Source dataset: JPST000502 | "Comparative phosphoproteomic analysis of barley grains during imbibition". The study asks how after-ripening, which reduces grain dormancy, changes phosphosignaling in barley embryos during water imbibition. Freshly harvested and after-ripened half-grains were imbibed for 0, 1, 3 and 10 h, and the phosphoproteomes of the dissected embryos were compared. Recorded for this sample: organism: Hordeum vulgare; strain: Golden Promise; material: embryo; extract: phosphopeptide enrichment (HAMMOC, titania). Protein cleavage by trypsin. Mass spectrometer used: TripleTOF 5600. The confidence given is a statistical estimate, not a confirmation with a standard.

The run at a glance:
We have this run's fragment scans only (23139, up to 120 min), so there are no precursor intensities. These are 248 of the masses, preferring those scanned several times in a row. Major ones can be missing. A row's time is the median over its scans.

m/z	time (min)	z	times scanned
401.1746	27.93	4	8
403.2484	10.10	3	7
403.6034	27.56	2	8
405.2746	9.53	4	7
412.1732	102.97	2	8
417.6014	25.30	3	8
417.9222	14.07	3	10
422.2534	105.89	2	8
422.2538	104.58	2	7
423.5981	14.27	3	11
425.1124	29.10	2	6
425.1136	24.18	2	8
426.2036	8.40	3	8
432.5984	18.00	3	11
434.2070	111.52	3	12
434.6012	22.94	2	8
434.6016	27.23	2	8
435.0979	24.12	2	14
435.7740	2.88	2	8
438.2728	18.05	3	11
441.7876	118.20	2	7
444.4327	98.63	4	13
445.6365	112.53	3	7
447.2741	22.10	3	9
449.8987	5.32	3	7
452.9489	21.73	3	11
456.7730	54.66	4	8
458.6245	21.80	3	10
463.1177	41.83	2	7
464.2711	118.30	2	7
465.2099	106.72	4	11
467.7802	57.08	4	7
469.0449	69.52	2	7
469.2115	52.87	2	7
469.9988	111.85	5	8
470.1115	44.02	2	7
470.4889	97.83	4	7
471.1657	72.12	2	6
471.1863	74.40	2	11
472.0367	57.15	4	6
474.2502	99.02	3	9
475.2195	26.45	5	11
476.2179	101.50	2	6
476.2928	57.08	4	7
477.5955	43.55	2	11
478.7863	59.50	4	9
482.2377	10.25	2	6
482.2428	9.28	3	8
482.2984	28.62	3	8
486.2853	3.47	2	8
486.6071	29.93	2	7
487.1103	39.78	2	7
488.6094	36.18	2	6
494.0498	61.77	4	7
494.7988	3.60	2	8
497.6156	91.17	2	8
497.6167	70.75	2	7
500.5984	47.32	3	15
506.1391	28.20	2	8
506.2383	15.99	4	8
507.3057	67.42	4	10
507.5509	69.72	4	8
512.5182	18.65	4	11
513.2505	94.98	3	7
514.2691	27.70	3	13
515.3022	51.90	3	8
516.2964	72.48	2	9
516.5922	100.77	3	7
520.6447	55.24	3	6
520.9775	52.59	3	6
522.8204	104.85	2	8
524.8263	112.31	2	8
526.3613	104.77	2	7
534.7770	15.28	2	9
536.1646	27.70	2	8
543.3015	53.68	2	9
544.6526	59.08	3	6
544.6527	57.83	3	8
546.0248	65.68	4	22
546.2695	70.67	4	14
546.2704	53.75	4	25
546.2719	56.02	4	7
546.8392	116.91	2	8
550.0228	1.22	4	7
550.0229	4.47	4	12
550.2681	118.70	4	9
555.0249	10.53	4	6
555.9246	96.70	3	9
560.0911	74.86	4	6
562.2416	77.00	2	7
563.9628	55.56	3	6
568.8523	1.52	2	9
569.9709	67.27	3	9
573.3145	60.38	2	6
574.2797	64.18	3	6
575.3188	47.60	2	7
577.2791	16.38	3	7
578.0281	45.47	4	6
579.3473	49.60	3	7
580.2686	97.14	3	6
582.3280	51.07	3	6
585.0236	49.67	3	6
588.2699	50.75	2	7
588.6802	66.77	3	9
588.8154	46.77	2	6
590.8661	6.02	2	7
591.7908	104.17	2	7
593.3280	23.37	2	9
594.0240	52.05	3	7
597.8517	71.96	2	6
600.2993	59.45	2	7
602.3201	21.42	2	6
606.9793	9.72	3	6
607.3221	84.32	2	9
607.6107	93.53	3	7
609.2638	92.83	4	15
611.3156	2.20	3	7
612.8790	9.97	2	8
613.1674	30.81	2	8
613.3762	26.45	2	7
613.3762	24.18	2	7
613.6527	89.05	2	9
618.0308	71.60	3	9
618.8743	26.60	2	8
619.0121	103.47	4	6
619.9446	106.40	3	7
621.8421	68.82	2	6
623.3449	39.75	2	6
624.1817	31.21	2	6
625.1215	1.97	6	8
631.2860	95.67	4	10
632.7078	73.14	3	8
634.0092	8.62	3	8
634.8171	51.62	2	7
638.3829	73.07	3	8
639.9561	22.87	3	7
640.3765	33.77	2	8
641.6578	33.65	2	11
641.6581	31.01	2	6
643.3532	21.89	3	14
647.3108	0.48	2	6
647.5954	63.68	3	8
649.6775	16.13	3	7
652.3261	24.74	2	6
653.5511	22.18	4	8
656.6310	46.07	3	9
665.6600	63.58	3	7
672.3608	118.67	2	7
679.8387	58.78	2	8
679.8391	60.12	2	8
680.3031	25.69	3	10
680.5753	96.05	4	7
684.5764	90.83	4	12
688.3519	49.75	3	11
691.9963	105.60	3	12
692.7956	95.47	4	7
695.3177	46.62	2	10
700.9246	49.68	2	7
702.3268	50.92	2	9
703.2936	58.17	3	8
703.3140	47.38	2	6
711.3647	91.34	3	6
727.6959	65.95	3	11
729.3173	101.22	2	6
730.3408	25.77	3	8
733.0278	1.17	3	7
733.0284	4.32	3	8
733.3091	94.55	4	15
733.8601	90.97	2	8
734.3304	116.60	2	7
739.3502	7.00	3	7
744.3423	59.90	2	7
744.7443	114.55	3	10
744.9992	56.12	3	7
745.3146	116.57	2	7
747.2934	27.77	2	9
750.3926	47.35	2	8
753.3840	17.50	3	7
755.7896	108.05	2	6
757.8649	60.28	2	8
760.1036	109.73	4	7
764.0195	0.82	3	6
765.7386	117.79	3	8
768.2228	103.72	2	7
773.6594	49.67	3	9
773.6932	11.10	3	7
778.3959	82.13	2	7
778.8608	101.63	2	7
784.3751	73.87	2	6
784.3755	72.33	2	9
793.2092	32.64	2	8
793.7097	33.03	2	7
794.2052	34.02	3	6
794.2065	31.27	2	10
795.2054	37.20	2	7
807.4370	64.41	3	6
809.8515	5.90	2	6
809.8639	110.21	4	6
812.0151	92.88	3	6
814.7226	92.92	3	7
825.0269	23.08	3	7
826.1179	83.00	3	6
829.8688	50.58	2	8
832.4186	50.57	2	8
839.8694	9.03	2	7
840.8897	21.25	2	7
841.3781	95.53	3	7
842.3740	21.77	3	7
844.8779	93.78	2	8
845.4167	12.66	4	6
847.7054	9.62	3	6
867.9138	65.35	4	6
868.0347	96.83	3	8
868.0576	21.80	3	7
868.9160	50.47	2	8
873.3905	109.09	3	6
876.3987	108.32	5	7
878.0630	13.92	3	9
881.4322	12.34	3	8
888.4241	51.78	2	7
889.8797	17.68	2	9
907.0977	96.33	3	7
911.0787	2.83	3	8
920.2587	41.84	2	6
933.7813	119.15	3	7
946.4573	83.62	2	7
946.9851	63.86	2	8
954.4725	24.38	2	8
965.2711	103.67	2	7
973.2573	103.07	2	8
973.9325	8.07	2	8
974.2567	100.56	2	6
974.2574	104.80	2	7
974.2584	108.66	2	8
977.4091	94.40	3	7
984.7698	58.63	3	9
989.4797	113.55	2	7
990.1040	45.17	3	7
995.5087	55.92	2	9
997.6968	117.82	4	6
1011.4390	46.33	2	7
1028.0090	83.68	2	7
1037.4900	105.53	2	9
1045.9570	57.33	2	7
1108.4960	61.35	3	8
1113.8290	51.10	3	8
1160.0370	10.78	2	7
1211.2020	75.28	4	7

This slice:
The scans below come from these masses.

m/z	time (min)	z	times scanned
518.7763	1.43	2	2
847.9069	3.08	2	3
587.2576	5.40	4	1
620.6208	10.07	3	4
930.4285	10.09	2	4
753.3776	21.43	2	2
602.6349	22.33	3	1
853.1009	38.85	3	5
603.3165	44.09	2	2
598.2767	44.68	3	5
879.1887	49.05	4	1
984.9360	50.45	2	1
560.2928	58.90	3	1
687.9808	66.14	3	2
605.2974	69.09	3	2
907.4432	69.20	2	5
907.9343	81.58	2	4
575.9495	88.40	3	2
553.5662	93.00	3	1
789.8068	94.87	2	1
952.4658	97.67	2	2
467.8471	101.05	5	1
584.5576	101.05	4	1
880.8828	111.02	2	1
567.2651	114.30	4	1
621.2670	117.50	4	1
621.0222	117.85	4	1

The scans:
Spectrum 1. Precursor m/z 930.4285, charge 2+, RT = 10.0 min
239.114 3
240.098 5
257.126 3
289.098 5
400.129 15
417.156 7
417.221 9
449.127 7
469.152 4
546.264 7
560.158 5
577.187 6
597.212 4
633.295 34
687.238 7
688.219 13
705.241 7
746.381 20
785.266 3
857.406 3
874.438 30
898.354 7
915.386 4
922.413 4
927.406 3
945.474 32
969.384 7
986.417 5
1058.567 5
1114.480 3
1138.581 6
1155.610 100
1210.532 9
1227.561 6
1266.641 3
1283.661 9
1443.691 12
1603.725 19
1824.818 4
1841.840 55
Marked peaks: 239.114 -> b2-H2O, 240.098 -> b2-NH3, 257.126 -> b2, 289.098 -> int(QC(+57.02)), 400.129 -> b3-NH3, 417.156 -> b3, 417.221 -> y3, 449.127 -> int(QC(+57.02)C(+57.02)), 546.264 -> y4, 560.158 -> b4-NH3, 577.187 -> b4, 633.295 -> y5, 687.238 -> b5-H2O, 688.219 -> b5-NH3, 705.241 -> b5, 746.381 -> y6, 785.266 -> b6-NH3, 857.406 -> y7-NH3, 874.438 -> y7, 898.354 -> b7-NH3, 915.386 -> b7, 945.474 -> y8, 969.384 -> b8-NH3, 986.417 -> b8, 1058.567 -> y9, 1114.480 -> b9, 1138.581 -> y10-NH3, 1155.610 -> y10, 1210.532 -> b10-NH3, 1227.561 -> b10, 1266.641 -> y11-NH3, 1283.661 -> y11, 1443.691 -> y12, 1603.725 -> y13
Possible peptides: {"QQC(+57.02)C(+57.02)QPLAQISEQNR": "very strong"}

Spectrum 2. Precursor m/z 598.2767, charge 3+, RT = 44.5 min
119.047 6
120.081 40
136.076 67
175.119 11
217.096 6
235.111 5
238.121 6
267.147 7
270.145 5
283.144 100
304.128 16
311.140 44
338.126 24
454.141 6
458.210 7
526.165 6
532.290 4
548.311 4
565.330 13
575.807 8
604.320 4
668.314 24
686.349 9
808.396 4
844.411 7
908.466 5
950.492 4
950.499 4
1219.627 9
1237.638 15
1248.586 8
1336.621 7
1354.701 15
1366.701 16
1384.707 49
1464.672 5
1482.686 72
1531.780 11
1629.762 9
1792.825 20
Marked peaks: 120.081 -> imm(F), 136.076 -> imm(Y), 175.119 -> y1, 283.144 -> a2, 311.140 -> b2, 458.210 -> b3, 532.290 -> y10-H3PO4 2+, 548.311 -> y4-NH3, 565.330 -> y4, 575.807 -> y11-H3PO4 2+, 668.314 -> y12 2+, 950.492 -> y9-H3PO4, 1237.638 -> y12-H3PO4, 1248.586 -> y11, 1384.707 -> y13-H3PO4, 1464.672 -> y13-H2O, 1482.686 -> y13, 1531.780 -> y14-H3PO4, 1629.762 -> y14, 1792.825 -> parent
Possible peptides: {"YFFSSLAASSS(+79.97)PHRR": "moderate", "YFFSSLAASS(+79.97)SPHRR": "very weak", "YFFSSLAAS(+79.97)SSPHRR": "very weak"}
Same sequence; the site is what is uncertain.

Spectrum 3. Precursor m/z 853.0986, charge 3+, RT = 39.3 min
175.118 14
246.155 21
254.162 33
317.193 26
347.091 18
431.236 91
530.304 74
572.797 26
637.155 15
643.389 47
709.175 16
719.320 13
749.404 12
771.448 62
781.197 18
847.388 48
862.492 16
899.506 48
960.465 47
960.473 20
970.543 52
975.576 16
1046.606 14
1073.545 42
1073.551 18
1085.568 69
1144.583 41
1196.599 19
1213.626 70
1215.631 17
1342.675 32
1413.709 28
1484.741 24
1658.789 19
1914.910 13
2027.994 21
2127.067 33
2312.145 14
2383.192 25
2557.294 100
Marked peaks: 175.118 -> y1, 246.155 -> y2, 254.162 -> b2, 317.193 -> y3, 431.236 -> y4, 530.304 -> y5, 572.797 -> b10 2+, 643.389 -> y6, 719.320 -> b6, 749.404 -> b7-H3PO4, 771.448 -> y7, 847.388 -> b7, 862.492 -> b8-H3PO4, 899.506 -> y8, 960.465 -> b8, 970.543 -> y9, 975.576 -> b9-H3PO4, 1046.606 -> b10-H3PO4, 1073.551 -> b9, 1085.568 -> y10, 1144.583 -> b10, 1196.599 -> y11-NH3, 1213.626 -> y11, 1215.631 -> b11, 1342.675 -> y12, 1413.709 -> y13, 1484.741 -> y14, 1658.789 -> b15, 1914.910 -> b17, 2027.994 -> b18, 2127.067 -> b19, 2312.145 -> b21, 2383.192 -> b22, 2557.294 -> parent
Possible peptides: {"RPS(+79.97)GIQQLLAAEQDAQQIVNAAR": "very strong"}

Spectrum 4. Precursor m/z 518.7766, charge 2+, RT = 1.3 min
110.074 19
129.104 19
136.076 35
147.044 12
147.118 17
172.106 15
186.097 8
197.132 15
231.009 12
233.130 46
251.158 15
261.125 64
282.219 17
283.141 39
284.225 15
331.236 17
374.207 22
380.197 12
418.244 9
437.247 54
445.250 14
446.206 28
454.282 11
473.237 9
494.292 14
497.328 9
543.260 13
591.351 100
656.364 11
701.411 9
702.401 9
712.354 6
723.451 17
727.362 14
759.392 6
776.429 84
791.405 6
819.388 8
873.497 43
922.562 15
Marked peaks: 129.104 -> y1-H2O, 136.076 -> imm(Y), 233.130 -> a2, 261.125 -> b2, 283.141 -> int(PGQ), 331.236 -> y3, 374.207 -> int(PYL), 380.197 -> int(PGQP), 437.247 -> y8 2+, 445.250 -> int(PYLA), 446.206 -> b4, 494.292 -> y4, 543.260 -> b5, 591.351 -> y5, 776.429 -> y7, 873.497 -> y8
Possible peptides: {"YPGQPYLAK": "very strong"}

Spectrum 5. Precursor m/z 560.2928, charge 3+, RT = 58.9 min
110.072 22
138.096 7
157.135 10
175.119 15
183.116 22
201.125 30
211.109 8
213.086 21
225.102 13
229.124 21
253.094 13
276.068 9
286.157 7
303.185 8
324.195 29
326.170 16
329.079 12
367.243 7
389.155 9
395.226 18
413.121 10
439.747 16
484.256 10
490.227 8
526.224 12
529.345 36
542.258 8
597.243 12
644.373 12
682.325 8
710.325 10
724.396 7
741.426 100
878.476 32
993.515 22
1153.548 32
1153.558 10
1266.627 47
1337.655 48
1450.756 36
Marked peaks: 110.072 -> imm(H), 175.119 -> y1, 201.125 -> a2, 211.109 -> b2-H2O, 213.086 -> int(PD), 253.094 -> int(DH), 324.195 -> b3-H2O, 326.170 -> int(PDL), 395.226 -> b4-H2O, 413.121 -> int(C(+57.02)DH), 439.747 -> y7 2+, 484.256 -> y12 3+, 529.345 -> y4, 644.373 -> y5, 724.396 -> y6-NH3, 741.426 -> y6, 878.476 -> y7, 993.515 -> y8, 1153.548 -> y9, 1266.627 -> y10, 1337.655 -> y11, 1450.756 -> y12
Possible peptides: {"EVLALC(+57.02)DHPDLLQR": "very strong"}

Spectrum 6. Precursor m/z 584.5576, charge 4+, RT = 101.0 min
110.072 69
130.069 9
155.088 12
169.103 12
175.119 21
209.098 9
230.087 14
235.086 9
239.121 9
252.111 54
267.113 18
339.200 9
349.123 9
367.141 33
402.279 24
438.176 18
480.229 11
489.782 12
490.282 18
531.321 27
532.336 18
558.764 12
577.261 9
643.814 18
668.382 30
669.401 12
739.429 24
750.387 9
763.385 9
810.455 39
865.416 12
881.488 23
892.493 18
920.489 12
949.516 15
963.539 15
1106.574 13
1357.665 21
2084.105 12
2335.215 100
Marked peaks: 110.072 -> imm(H), 175.119 -> y1, 235.086 -> b2-NH3, 252.111 -> b2, 349.123 -> b3-H2O, 367.141 -> b3, 402.279 -> y3, 438.176 -> b4, 489.782 -> y9 2+, 531.321 -> y4, 558.764 -> b11 2+, 643.814 -> b13 2+, 668.382 -> y5, 739.429 -> y6, 763.385 -> b16 2+, 810.455 -> y7, 881.488 -> y8, 892.493 -> y18-NH3 2+, 949.516 -> y19 2+, 1357.665 -> b14, 2084.105 -> y21, 2335.215 -> parent
Possible peptides: {"HNDAPGVRPGDLGAPAAAHEVKR": "very strong"}

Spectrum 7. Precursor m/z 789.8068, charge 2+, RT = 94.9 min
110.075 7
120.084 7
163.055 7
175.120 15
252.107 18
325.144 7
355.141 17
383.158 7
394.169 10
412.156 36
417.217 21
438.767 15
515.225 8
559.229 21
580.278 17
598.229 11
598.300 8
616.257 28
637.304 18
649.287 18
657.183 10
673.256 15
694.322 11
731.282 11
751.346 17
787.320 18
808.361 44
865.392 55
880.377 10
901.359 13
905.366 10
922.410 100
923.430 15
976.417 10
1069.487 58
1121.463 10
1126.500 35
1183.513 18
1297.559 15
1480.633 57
Marked peaks: 175.120 -> y1, 355.141 -> b6-H3PO4, 412.156 -> b7-H3PO4, 417.217 -> y4, 559.229 -> b8-H3PO4, 580.278 -> y5, 616.257 -> b9-H3PO4, 637.304 -> y6, 649.287 -> y16 2+, 673.256 -> b10-H3PO4, 694.322 -> y7, 751.346 -> y8, 787.320 -> b12-H3PO4, 808.361 -> y9, 865.392 -> y10, 901.359 -> b14-H3PO4, 922.410 -> y11, 1069.487 -> y12, 1126.500 -> y13, 1183.513 -> y14, 1297.559 -> y16
Possible peptides: {"S(+79.97)GGGGGGFGGGGGGYGGQR": "very strong"}

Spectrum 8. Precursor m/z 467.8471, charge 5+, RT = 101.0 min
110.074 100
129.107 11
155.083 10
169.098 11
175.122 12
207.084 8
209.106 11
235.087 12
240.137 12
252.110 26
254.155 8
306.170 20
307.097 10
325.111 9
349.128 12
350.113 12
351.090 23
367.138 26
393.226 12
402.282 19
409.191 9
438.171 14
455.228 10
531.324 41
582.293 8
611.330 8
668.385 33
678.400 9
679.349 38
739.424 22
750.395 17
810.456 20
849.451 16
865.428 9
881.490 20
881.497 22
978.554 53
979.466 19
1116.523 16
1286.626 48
The same neutral mass as scan 6, at another charge and at about the same time. Shared peaks include that scan's b4, y1, y3, y4, y5, y6, y7 and y8.
Marked peaks: 110.074 -> imm(H), 155.083 -> int(PG), 169.098 -> int(AP), 175.122 -> y1, 240.137 -> int(APA), 252.110 -> b2, 349.128 -> b3-H2O, 350.113 -> b3-NH3, 367.138 -> b3, 402.282 -> y3, 438.171 -> b4, 531.324 -> y4, 668.385 -> y5, 739.424 -> y6, 810.456 -> y7, 881.497 -> y8, 978.554 -> y9, 1116.523 -> b11, 1286.626 -> b13
Possible peptides: {"HNDAPGVRPGDLGAPAAAHEVKR": "very strong"}

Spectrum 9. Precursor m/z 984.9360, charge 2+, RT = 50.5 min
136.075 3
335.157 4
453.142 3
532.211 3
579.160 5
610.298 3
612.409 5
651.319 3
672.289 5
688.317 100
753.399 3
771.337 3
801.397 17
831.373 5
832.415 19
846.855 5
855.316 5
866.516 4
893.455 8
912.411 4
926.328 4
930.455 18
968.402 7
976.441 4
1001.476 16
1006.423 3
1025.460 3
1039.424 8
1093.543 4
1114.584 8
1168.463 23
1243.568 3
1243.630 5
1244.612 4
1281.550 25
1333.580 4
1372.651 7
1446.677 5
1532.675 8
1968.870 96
Marked peaks: 136.075 -> imm(Y), 532.211 -> int(C(+57.02)Q(+0.98)EL), 688.317 -> y5, 801.397 -> y6, 846.855 -> y13 2+, 855.316 -> b6, 930.455 -> y7, 968.402 -> b7, 1001.476 -> y8, 1039.424 -> b8, 1114.584 -> y9, 1168.463 -> b9, 1243.630 -> y10, 1281.550 -> b10, 1372.651 -> y11, 1532.675 -> y12, 1968.870 -> parent
Possible peptides: {"LYC(+57.02)C(+57.02)Q(+0.98)ELAEIPQQC(+57.02)R": "very strong"}

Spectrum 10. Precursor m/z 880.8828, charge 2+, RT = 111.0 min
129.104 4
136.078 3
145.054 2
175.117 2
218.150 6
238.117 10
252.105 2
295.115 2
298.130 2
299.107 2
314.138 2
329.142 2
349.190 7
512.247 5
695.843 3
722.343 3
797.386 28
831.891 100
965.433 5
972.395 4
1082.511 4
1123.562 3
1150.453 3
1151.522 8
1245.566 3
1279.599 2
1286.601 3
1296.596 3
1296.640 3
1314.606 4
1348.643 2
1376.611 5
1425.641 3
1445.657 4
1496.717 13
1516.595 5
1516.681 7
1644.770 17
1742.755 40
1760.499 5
Marked peaks: 129.104 -> y1-H2O, 136.078 -> imm(Y), 218.150 -> y2, 238.117 -> b3-H3PO4, 349.190 -> y3, 512.247 -> y4, 797.386 -> y14 2+, 831.891 -> parent-H3PO4 2+, 965.433 -> b9-H3PO4, 1150.453 -> b10, 1151.522 -> b11-H3PO4, 1279.599 -> y11-NH3, 1296.640 -> y11, 1314.606 -> b12-H3PO4, 1425.641 -> y12, 1445.657 -> b13-H3PO4, 1496.717 -> y13, 1516.681 -> b14-H3PO4
Possible peptides: {"S(+79.97)PAEPTRDESVYMAK": "very strong"}

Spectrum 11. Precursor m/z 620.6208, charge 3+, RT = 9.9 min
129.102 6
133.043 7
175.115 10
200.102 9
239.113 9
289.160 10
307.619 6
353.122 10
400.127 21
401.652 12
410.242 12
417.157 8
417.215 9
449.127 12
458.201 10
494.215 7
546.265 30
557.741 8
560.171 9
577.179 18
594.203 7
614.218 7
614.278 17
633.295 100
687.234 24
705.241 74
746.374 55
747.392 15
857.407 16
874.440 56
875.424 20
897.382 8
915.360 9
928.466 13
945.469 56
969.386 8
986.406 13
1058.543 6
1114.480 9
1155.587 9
Same neutral mass as scan 1, at another charge and at about the same time. Recurring here: that scan's y3, y4, y5, y6, y7, y8, y9 and y10.
Marked peaks: 133.043 -> imm(C(cam)), 175.115 -> y1, 200.102 -> int(AQ), 239.113 -> b2-H2O, 289.160 -> y2, 400.127 -> b3-NH3, 417.157 -> b3, 417.215 -> y3, 449.127 -> int(QC(+57.02)C(+57.02)), 546.265 -> y4, 577.179 -> b4, 633.295 -> y5, 687.234 -> b5-H2O, 705.241 -> b5, 746.374 -> y6, 857.407 -> y7-NH3, 874.440 -> y7, 897.382 -> b7-H2O, 915.360 -> b7, 928.466 -> y8-NH3, 945.469 -> y8, 969.386 -> b8-NH3, 986.406 -> b8, 1058.543 -> y9, 1114.480 -> b9, 1155.587 -> y10
Possible peptides: {"QQC(+57.02)C(+57.02)QPLAQISEQNR": "very strong"}

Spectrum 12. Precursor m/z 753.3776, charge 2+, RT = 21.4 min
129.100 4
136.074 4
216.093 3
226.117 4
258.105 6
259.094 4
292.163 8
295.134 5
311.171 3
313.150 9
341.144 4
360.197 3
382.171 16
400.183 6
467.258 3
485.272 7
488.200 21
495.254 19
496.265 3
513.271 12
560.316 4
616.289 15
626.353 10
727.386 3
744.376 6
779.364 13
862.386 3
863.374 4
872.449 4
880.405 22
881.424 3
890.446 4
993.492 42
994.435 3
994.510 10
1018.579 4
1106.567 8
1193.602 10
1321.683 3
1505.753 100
Marked peaks: 136.074 -> imm(Y), 226.117 -> int(PQ), 258.105 -> y2-H2O, 259.094 -> y2-NH3, 292.163 -> int(YK), 313.150 -> b3, 341.144 -> int(PDQ), 382.171 -> b4-H2O, 400.183 -> b4, 485.272 -> a5, 488.200 -> y4, 495.254 -> b5-H2O, 513.271 -> b5, 616.289 -> y5, 626.353 -> b6, 727.386 -> b7, 744.376 -> parent-H2O 2+, 779.364 -> y6, 862.386 -> y7-H2O, 863.374 -> y7-NH3, 872.449 -> b8-H2O, 880.405 -> y7, 890.446 -> b8, 993.492 -> y8, 1106.567 -> y9, 1193.602 -> y10, 1321.683 -> y11, 1505.753 -> parent
Possible peptides: {"SPQSIITYKPDQE": "very strong"}

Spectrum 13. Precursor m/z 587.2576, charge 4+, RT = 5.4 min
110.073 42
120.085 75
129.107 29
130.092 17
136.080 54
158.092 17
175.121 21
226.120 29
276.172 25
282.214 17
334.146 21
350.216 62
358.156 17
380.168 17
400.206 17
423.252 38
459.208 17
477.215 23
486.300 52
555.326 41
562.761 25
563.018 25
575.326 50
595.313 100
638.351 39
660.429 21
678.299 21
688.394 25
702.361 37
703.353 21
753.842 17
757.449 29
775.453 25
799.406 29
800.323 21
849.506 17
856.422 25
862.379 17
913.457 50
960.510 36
Marked peaks: 110.073 -> imm(H), 400.206 -> y7 2+, 562.761 -> parent-H3PO4 4+, 595.313 -> y5, 678.299 -> y13-H3PO4 2+, 753.842 -> b17-H3PO4 2+, 799.406 -> y7, 856.422 -> y8, 913.457 -> y9
Possible peptides: {"KPSGGSHGGKDES(+79.97)EGGGFGDYLK": "weak", "KPSGGS(+79.97)HGGKDESEGGGFGDYLK": "very weak", "KPS(+79.97)GGSHGGKDESEGGGFGDYLK": "very weak"}
Same sequence; the site is what is uncertain.

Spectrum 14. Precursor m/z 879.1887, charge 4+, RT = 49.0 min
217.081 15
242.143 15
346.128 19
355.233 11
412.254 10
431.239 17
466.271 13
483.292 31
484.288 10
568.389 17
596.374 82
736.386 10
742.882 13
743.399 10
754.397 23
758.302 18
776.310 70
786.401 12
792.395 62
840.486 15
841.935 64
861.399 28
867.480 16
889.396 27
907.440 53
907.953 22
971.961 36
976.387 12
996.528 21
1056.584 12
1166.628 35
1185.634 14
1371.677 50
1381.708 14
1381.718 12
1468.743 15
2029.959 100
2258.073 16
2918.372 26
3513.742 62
Marked peaks: 217.081 -> int(SE), 355.233 -> b4, 412.254 -> int(LGLQ), 431.239 -> y3, 466.271 -> b5-NH3, 483.292 -> b5, 596.374 -> b6, 736.386 -> y6-H2O, 754.397 -> y6, 792.395 -> y14 2+, 840.486 -> b8, 841.935 -> y15 2+, 867.480 -> y7, 907.440 -> y16 2+, 971.961 -> y17 2+, 996.528 -> y8, 1056.584 -> b10, 1166.628 -> y10, 1371.677 -> b13, 1381.718 -> y12, 1468.743 -> y13, 2029.959 -> y18, 2258.073 -> y20, 2918.372 -> y26
Possible peptides: {"ALGLQLPFSEEADLSEMVDSSQGLEISHVFHK": "very strong"}

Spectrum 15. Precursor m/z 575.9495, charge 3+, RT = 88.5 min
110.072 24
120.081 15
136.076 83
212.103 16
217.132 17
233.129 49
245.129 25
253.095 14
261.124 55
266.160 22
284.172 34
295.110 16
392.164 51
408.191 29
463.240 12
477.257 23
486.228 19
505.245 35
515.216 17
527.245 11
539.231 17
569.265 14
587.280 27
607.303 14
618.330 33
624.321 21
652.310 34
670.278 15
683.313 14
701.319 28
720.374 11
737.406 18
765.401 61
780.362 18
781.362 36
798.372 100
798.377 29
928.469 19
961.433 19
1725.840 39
Marked peaks: 110.072 -> imm(H), 120.081 -> imm(F), 136.076 -> imm(Y), 212.103 -> int(PN), 217.132 -> a2, 233.129 -> int(PY-CO), 245.129 -> b2, 253.095 -> int(DH), 261.124 -> int(PY), 266.160 -> y2-H2O, 284.172 -> y2, 295.110 -> int(YM), 392.164 -> int(PYM), 408.191 -> b3, 486.228 -> y4, 505.245 -> int(PYML), 539.231 -> b4, 569.265 -> y5-H2O, 587.280 -> y5, 618.330 -> int(PYMLL), 624.321 -> a5, 652.310 -> b5, 683.313 -> y6-H2O, 701.319 -> y6, 737.406 -> a6, 765.401 -> b6, 780.362 -> y7-H2O, 798.372 -> y7, 928.469 -> b7, 961.433 -> y8
Possible peptides: {"FPYMLLYPNTSDHK": "very strong"}

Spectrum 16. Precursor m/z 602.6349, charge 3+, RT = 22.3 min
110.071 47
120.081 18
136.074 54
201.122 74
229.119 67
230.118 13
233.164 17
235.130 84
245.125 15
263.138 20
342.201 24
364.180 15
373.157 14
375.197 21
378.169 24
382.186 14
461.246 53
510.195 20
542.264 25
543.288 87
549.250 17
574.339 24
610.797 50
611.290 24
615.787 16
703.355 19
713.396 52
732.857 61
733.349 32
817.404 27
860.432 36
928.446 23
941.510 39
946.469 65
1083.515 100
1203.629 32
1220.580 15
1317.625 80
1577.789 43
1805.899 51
Marked peaks: 110.071 -> imm(H), 120.081 -> imm(F), 201.122 -> a2, 229.119 -> b2, 245.125 -> y2-NH3, 342.201 -> b3, 382.186 -> int(FPH), 461.246 -> y4, 510.195 -> int(HENE), 542.264 -> y9 2+, 574.339 -> y5, 610.797 -> y10 2+, 732.857 -> y12 2+, 817.404 -> y7, 860.432 -> b7, 928.446 -> y8-H2O, 946.469 -> y8, 1083.515 -> y9, 1220.580 -> y10, 1317.625 -> y11, 1577.789 -> y13, 1805.899 -> parent
Possible peptides: {"DLIFPHHENELAQSR": "weak", "DLIFPHHENEIAQSR": "weak"}
The sequence fits with Ile and with Leu.
Likely co-fragmented peptide: YVDIGIPANNK (2+), giving 263.138 -> b2, 378.169 -> b3, 543.288 -> y5, 713.396 -> y7, 941.510 -> y9

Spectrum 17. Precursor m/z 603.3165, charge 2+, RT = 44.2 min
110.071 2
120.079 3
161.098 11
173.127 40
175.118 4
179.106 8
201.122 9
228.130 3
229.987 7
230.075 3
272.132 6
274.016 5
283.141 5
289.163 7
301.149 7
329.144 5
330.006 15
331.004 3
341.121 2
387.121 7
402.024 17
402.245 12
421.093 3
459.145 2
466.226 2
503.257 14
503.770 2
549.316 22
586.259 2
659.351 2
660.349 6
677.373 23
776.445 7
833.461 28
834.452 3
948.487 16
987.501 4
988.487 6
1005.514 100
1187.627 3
Marked peaks: 120.079 -> imm(F), 173.127 -> a2, 175.118 -> y1, 201.122 -> b2, 230.075 -> int(GN(+0.98)G), 272.132 -> y2-NH3, 289.163 -> y2, 329.144 -> int(GN(+0.98)GV), 402.245 -> y3, 503.257 -> y9 2+, 549.316 -> y4, 660.349 -> y5-NH3, 677.373 -> y5, 776.445 -> y6, 833.461 -> y7, 948.487 -> y8, 988.487 -> y9-NH3, 1005.514 -> y9
Possible peptides: {"SIGN(+0.98)GVQFLNR": "very strong"}

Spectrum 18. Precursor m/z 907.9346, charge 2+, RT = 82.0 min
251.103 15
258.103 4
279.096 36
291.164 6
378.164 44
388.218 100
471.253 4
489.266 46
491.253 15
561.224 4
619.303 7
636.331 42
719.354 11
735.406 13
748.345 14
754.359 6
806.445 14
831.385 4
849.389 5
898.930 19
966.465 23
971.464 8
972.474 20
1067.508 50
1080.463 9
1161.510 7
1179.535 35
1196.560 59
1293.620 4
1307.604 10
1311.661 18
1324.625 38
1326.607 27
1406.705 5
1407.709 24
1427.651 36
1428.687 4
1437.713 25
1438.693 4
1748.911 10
Marked peaks: 251.103 -> a2, 279.096 -> b2, 291.164 -> y3, 378.164 -> b3, 388.218 -> y4, 471.253 -> y5-H2O, 489.266 -> y5, 491.253 -> b4, 619.303 -> b5, 636.331 -> y6, 719.354 -> y13 2+, 735.406 -> y7, 748.345 -> b6, 806.445 -> y8, 831.385 -> b7-H2O, 849.389 -> b7, 898.930 -> parent-H2O 2+, 966.465 -> y9, 1067.508 -> y10, 1080.463 -> b9, 1161.510 -> b10-H2O, 1179.535 -> b10, 1196.560 -> y11, 1307.604 -> y12-NH3, 1324.625 -> y12, 1326.607 -> b11, 1427.651 -> b12, 1437.713 -> y13
Possible peptides: {"DYVLQQ(+0.98)TC(+57.02)AVFTPGSK": "very strong"}

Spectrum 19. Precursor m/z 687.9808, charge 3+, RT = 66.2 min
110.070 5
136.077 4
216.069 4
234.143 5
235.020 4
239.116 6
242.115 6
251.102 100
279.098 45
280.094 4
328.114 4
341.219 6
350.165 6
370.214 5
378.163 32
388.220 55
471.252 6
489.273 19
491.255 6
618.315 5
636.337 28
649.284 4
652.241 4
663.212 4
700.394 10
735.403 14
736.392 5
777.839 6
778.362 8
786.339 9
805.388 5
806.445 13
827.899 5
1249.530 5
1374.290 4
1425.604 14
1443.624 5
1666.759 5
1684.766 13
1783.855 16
Relative to scan 18, this peptide measures about 247.07 Da heavier. Recurring here: scan 18's b2, b3, b4, y4, y5, y6, y7 and y8. Moved by the same mass: scan 18's y11 to 1443.624, y13 to 1684.766.
Marked peaks: 136.077 -> imm(Y), 234.143 -> y2, 242.115 -> int(PGS), 251.102 -> a2, 279.098 -> b2, 341.219 -> int(VLQ), 350.165 -> a3, 370.214 -> y4-H2O, 378.163 -> b3, 388.220 -> y4, 471.252 -> y5-H2O, 489.273 -> y5, 491.255 -> b4, 618.315 -> y6-H2O, 636.337 -> y6, 649.284 -> y10-H2O 2+, 735.403 -> y7, 777.839 -> y12-NH3 2+, 786.339 -> y12 2+, 806.445 -> y8, 1425.604 -> y11-H2O, 1443.624 -> y11, 1666.759 -> y13-H2O, 1684.766 -> y13, 1783.855 -> y14
Possible peptides: {"DYVLQQTC(+305.07)AVFTPGSK": "strong"}

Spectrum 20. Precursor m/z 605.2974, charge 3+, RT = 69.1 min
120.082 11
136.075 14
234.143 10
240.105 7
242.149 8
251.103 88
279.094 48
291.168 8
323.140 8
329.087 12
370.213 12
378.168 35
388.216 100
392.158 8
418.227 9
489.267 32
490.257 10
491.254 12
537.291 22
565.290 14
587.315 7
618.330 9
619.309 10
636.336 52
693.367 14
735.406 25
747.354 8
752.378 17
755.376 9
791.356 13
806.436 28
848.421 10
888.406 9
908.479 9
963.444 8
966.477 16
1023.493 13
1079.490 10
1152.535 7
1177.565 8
Relative to scan 18, the neutral mass is about 0.98 Da lighter. Recurring here: that scan's b5, y3, y4, y5, y6, y7, y8 and y9. Moved by the same mass: that scan's b6 to 747.354, b7 to 848.421, b9 to 1079.490.
Marked peaks: 120.082 -> imm(F), 136.075 -> imm(Y), 234.143 -> y2, 242.149 -> int(LQ), 251.103 -> a2, 279.094 -> b2, 291.168 -> y3, 370.213 -> y4-H2O, 378.168 -> b3, 388.216 -> y4, 489.267 -> y5, 491.254 -> b4, 618.330 -> y6-H2O, 619.309 -> b5, 636.336 -> y6, 735.406 -> y7, 747.354 -> b6, 806.436 -> y8, 848.421 -> b7, 966.477 -> y9, 1079.490 -> b9, 1177.565 -> y11-H2O
Possible peptides: {"DYVLQQTC(+57.02)AVFTPGSK": "very strong"}

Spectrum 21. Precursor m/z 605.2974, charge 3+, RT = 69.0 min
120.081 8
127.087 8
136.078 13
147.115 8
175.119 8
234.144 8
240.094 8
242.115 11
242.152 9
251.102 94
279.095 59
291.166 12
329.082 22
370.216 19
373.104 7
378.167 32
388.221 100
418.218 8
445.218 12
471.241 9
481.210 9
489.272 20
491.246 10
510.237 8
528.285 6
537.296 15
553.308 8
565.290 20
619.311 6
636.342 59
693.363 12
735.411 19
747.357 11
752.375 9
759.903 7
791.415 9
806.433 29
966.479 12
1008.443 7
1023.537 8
The same precursor as scan 20 and at about the same time. The peaks in common include scan 20's y2, y3, y4, y5, y6, y7, y8 and y9.
Marked peaks: 120.081 -> imm(F), 136.078 -> imm(Y), 147.115 -> y1, 234.144 -> y2, 242.115 -> int(PGS), 242.152 -> int(LQ), 251.102 -> a2, 279.095 -> b2, 291.166 -> y3, 370.216 -> y4-H2O, 378.167 -> b3, 388.221 -> y4, 489.272 -> y5, 491.246 -> b4, 619.311 -> b5, 636.342 -> y6, 735.411 -> y7, 747.357 -> b6, 806.433 -> y8, 966.479 -> y9, 1008.443 -> b8
Possible peptides: {"DYVLQQTC(+57.02)AVFTPGSK": "very strong"}

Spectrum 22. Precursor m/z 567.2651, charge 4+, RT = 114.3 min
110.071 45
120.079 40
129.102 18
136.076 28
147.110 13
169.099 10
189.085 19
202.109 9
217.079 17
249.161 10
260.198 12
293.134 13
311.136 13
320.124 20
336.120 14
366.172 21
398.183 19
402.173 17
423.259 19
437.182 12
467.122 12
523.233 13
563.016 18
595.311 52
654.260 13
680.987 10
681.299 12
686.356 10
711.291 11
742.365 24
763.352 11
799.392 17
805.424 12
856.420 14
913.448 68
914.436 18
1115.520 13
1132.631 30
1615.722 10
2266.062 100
Marked peaks: 110.071 -> imm(H), 120.079 -> imm(F), 129.102 -> y1-H2O, 136.076 -> imm(Y), 147.110 -> y1, 260.198 -> y2, 320.124 -> int(FGD), 336.120 -> int(GDY), 423.259 -> y3, 563.016 -> parent-NH3 4+, 595.311 -> y5, 742.365 -> y6, 799.392 -> y7, 856.420 -> y8, 913.448 -> y9, 1615.722 -> y16
Possible peptides: {"KPSGGSHGGKDESEGGGFGDYLK": "strong"}

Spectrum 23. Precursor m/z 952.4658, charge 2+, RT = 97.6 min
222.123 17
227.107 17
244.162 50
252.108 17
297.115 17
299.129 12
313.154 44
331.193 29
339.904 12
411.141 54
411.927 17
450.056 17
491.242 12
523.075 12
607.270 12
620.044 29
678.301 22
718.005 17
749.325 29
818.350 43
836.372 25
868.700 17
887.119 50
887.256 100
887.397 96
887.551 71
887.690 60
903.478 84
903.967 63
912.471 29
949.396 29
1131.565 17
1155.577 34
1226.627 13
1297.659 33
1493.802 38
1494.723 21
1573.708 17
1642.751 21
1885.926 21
Marked peaks: 244.162 -> y2, 331.193 -> y3, 411.141 -> b3, 607.270 -> b5, 678.301 -> b6, 749.325 -> b7, 818.350 -> b8-H2O, 836.372 -> b8, 903.478 -> parent-H3PO4 2+, 1131.565 -> b11, 1226.627 -> y13, 1297.659 -> y14, 1493.802 -> y16, 1573.708 -> b16, 1642.751 -> b17-H2O
Possible peptides: {"SRS(+79.97)PVAASPVVNGEAASPK": "weak", "S(+79.97)RSPVAASPVVNGEAASPK": "very weak"}
Same sequence; the site is what is uncertain.

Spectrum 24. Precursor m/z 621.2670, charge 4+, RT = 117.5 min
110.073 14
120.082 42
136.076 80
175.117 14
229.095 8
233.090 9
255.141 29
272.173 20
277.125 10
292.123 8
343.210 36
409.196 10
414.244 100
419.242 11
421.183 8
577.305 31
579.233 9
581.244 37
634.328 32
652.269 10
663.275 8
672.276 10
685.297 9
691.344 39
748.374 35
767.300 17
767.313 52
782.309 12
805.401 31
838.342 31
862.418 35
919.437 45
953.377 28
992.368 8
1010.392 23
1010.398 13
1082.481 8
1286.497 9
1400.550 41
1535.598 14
Marked peaks: 110.073 -> imm(H), 120.082 -> imm(F), 136.076 -> imm(Y), 175.117 -> y1, 229.095 -> int(GGGG), 255.141 -> y2-NH3, 272.173 -> y2, 343.210 -> y3, 409.196 -> b3, 414.244 -> y4, 577.305 -> y5, 579.233 -> b11 2+, 581.244 -> b5, 634.328 -> y6, 652.269 -> b6, 672.276 -> b13 2+, 691.344 -> y7, 748.374 -> y8, 767.313 -> b7, 782.309 -> b15 2+, 805.401 -> y9, 838.342 -> b8, 862.418 -> y10, 919.437 -> y11, 953.377 -> b9, 992.368 -> b10-H2O, 1010.392 -> b10, 1082.481 -> y12, 1286.497 -> b12, 1400.550 -> b14
Possible peptides: {"RDHGDADAN(+0.98)GFEGGYGGGGGGYAAPR": "strong"}

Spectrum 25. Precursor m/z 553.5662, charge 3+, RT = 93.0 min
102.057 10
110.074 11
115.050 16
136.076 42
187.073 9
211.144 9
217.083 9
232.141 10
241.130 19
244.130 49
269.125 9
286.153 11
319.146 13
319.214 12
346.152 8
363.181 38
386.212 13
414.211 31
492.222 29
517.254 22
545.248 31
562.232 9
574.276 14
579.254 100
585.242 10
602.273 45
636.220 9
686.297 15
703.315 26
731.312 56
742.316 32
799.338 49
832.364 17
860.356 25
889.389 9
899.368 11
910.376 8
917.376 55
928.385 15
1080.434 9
Marked peaks: 136.076 -> imm(Y), 217.083 -> int(SE), 232.141 -> y2, 269.125 -> b2-NH3, 286.153 -> b2, 346.152 -> y3-NH3, 363.181 -> y3, 386.212 -> a3, 414.211 -> b3, 492.222 -> y4, 517.254 -> a4, 545.248 -> b4, 562.232 -> y5-NH3, 574.276 -> a5, 579.254 -> y5, 585.242 -> b5-NH3, 602.273 -> b5, 703.315 -> a6, 731.312 -> b6, 742.316 -> y6, 799.338 -> y7, 832.364 -> a7, 860.356 -> b7, 899.368 -> b8-H2O, 910.376 -> y8-H2O, 917.376 -> b8, 928.385 -> y8, 1080.434 -> b9
Possible peptides: {"REQMGEEGYSEMGR": "very strong"}

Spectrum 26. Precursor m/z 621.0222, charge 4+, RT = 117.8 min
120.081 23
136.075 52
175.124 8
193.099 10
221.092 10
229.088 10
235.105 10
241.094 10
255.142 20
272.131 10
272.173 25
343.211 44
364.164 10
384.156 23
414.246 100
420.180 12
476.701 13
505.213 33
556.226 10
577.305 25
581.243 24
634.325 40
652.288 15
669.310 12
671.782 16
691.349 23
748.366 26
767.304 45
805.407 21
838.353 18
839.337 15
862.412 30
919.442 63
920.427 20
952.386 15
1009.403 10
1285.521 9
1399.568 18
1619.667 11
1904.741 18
Relative to scan 24, the neutral mass is about 0.98 Da lighter. Shared peaks include that scan's y4, y5, y6, y7, y8, y9, y10 and y11. Moved by the same mass, divided by the ion's charge: that scan's b9 to 952.386, b10 to 1009.403, b12 to 1285.521, b13 2+ to 671.782, b14 to 1399.568.
Marked peaks: 120.081 -> imm(F), 136.075 -> imm(Y), 193.099 -> int(GY-CO), 221.092 -> int(GY), 255.142 -> y2-NH3, 272.131 -> b2, 272.173 -> y2, 343.211 -> y3, 384.156 -> b7 2+, 414.246 -> y4, 476.701 -> b9 2+, 505.213 -> b10 2+, 577.305 -> y5, 581.243 -> b5, 634.325 -> y6, 652.288 -> b6, 671.782 -> b13 2+, 691.349 -> y7, 748.366 -> y8, 767.304 -> b7, 805.407 -> y9, 838.353 -> b8, 862.412 -> y10, 919.442 -> y11, 952.386 -> b9, 1009.403 -> b10, 1285.521 -> b12, 1399.568 -> b14, 1619.667 -> b16, 1904.741 -> b21
Possible peptides: {"RDHGDADANGFEGGYGGGGGGYAAPR": "very strong"}

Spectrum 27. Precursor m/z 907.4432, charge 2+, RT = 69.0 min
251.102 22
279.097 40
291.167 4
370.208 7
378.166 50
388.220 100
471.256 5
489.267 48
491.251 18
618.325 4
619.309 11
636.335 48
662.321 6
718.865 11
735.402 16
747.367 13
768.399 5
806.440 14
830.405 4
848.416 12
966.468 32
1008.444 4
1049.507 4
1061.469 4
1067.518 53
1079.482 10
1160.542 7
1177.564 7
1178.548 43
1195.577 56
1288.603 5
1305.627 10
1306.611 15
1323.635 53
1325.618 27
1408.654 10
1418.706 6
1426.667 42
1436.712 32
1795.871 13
Same neutral mass as scan 20, in a different charge state and at about the same time. Recurring here: scan 20's b9, y3, y4, y5, y6, y7, y8 and y9.
Marked peaks: 251.102 -> a2, 279.097 -> b2, 291.167 -> y3, 370.208 -> y4-H2O, 378.166 -> b3, 388.220 -> y4, 471.256 -> y5-H2O, 489.267 -> y5, 491.251 -> b4, 618.325 -> y6-H2O, 619.309 -> b5, 636.335 -> y6, 662.321 -> y12 2+, 718.865 -> y13 2+, 735.402 -> y7, 747.367 -> b6, 768.399 -> y14 2+, 806.440 -> y8, 830.405 -> b7-H2O, 848.416 -> b7, 966.468 -> y9, 1008.444 -> b8, 1049.507 -> y10-H2O, 1061.469 -> b9-H2O, 1067.518 -> y10, 1079.482 -> b9, 1160.542 -> b10-H2O, 1177.564 -> y11-H2O, 1178.548 -> b10, 1195.577 -> y11, 1305.627 -> y12-H2O, 1306.611 -> y12-NH3, 1323.635 -> y12, 1325.618 -> b11, 1408.654 -> b12-H2O, 1418.706 -> y13-H2O, 1426.667 -> b12, 1436.712 -> y13
Possible peptides: {"DYVLQQTC(+57.02)AVFTPGSK": "very strong"}

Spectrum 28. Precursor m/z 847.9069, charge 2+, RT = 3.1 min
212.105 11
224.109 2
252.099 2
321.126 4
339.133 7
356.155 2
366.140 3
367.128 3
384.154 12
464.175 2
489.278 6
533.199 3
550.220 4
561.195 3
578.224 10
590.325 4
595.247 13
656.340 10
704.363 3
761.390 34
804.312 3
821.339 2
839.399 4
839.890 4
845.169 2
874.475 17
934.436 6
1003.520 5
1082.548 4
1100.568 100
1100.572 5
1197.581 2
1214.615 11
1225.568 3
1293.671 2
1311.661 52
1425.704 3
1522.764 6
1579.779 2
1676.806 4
Marked peaks: no assignments
Possible peptides: unknown

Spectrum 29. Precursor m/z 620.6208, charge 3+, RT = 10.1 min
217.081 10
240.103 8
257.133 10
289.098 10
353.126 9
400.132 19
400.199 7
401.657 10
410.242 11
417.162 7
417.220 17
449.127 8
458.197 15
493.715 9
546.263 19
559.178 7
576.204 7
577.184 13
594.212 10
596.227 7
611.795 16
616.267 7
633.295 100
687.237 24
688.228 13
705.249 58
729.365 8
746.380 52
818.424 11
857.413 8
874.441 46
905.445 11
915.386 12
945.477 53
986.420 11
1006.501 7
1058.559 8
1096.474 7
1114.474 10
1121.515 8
The same precursor as scan 11 and at about the same time. The peaks in common include that scan's b9, y3, y4, y5, y6, y7, y8 and y9.
Marked peaks: 217.081 -> int(SE), 289.098 -> int(QC(+57.02)), 400.132 -> b3-NH3, 400.199 -> y3-NH3, 410.242 -> int(QPLA), 417.162 -> b3, 417.220 -> y3, 449.127 -> int(QC(+57.02)C(+57.02)), 546.263 -> y4, 559.178 -> b4-H2O, 577.184 -> b4, 616.267 -> y5-NH3, 633.295 -> y5, 687.237 -> b5-H2O, 688.228 -> b5-NH3, 705.249 -> b5, 746.380 -> y6, 857.413 -> y7-NH3, 874.441 -> y7, 915.386 -> b7, 945.477 -> y8, 986.420 -> b8, 1058.559 -> y9, 1096.474 -> b9-H2O, 1114.474 -> b9
Possible peptides: {"QQC(+57.02)C(+57.02)QPLAQISEQNR": "very strong"}

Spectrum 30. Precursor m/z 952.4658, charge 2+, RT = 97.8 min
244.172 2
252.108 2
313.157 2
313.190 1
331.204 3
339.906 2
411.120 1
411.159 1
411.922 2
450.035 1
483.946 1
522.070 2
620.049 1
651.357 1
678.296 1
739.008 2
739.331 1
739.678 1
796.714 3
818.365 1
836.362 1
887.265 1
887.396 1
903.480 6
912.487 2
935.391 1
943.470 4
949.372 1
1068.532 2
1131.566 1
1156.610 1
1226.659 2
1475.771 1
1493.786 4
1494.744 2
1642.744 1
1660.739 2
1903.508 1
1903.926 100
Marked peaks: 313.157 -> b3-H3PO4, 313.190 -> y3-H2O, 651.357 -> b7-H3PO4, 678.296 -> b6, 818.365 -> b8-H2O, 836.362 -> b8, 903.480 -> parent-H3PO4 2+, 943.470 -> parent-H2O 2+, 1131.566 -> b11, 1226.659 -> y13, 1475.771 -> b16-H3PO4, 1493.786 -> y16, 1642.744 -> b17-H2O, 1660.739 -> b17, 1903.926 -> parent
Possible peptides: {"SRS(+79.97)PVAASPVVNGEAASPK": "weak", "S(+79.97)RSPVAASPVVNGEAASPK": "very weak"}
Same sequence; the site is what is uncertain.

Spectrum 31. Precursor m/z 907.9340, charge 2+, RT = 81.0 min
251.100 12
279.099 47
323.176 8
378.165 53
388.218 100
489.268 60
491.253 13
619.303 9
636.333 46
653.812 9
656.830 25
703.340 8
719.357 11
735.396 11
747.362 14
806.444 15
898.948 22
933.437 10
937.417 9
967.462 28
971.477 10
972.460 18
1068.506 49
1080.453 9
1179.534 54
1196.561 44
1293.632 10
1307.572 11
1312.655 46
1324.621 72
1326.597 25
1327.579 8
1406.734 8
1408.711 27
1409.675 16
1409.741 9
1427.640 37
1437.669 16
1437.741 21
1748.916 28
Marked peaks: no assignments
Possible peptides: unidentified

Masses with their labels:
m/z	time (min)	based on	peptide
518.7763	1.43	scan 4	YPGQPYLAK
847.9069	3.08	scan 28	unknown
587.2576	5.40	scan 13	KPSGGSHGGKDES(+79.97)EGGGFGDYLK (site uncertain)
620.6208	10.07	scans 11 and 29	QQC(+57.02)C(+57.02)QPLAQISEQNR
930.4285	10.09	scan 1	QQC(+57.02)C(+57.02)QPLAQISEQNR
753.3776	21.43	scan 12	SPQSIITYKPDQE
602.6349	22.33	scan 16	DLIFPHHENELAQSR (I or L uncertain)
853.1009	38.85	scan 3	RPS(+79.97)GIQQLLAAEQDAQQIVNAAR
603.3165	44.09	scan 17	SIGN(+0.98)GVQFLNR
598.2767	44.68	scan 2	YFFSSLAASSS(+79.97)PHRR (site uncertain)
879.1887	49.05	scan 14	ALGLQLPFSEEADLSEMVDSSQGLEISHVFHK
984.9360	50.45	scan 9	LYC(+57.02)C(+57.02)Q(+0.98)ELAEIPQQC(+57.02)R
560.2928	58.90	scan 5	EVLALC(+57.02)DHPDLLQR
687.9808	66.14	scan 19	DYVLQQTC(+305.07)AVFTPGSK
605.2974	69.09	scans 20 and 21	DYVLQQTC(+57.02)AVFTPGSK
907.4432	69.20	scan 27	DYVLQQTC(+57.02)AVFTPGSK
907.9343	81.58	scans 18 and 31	DYVLQQ(+0.98)TC(+57.02)AVFTPGSK
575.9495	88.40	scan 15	FPYMLLYPNTSDHK
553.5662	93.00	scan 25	REQMGEEGYSEMGR
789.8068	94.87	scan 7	S(+79.97)GGGGGGFGGGGGGYGGQR
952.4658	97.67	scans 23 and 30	SRS(+79.97)PVAASPVVNGEAASPK (site uncertain)
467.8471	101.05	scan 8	HNDAPGVRPGDLGAPAAAHEVKR
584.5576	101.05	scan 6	HNDAPGVRPGDLGAPAAAHEVKR
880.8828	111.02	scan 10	S(+79.97)PAEPTRDESVYMAK
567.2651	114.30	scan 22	KPSGGSHGGKDESEGGGFGDYLK
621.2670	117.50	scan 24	RDHGDADAN(+0.98)GFEGGYGGGGGGYAAPR
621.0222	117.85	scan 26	RDHGDADANGFEGGYGGGGGGYAAPR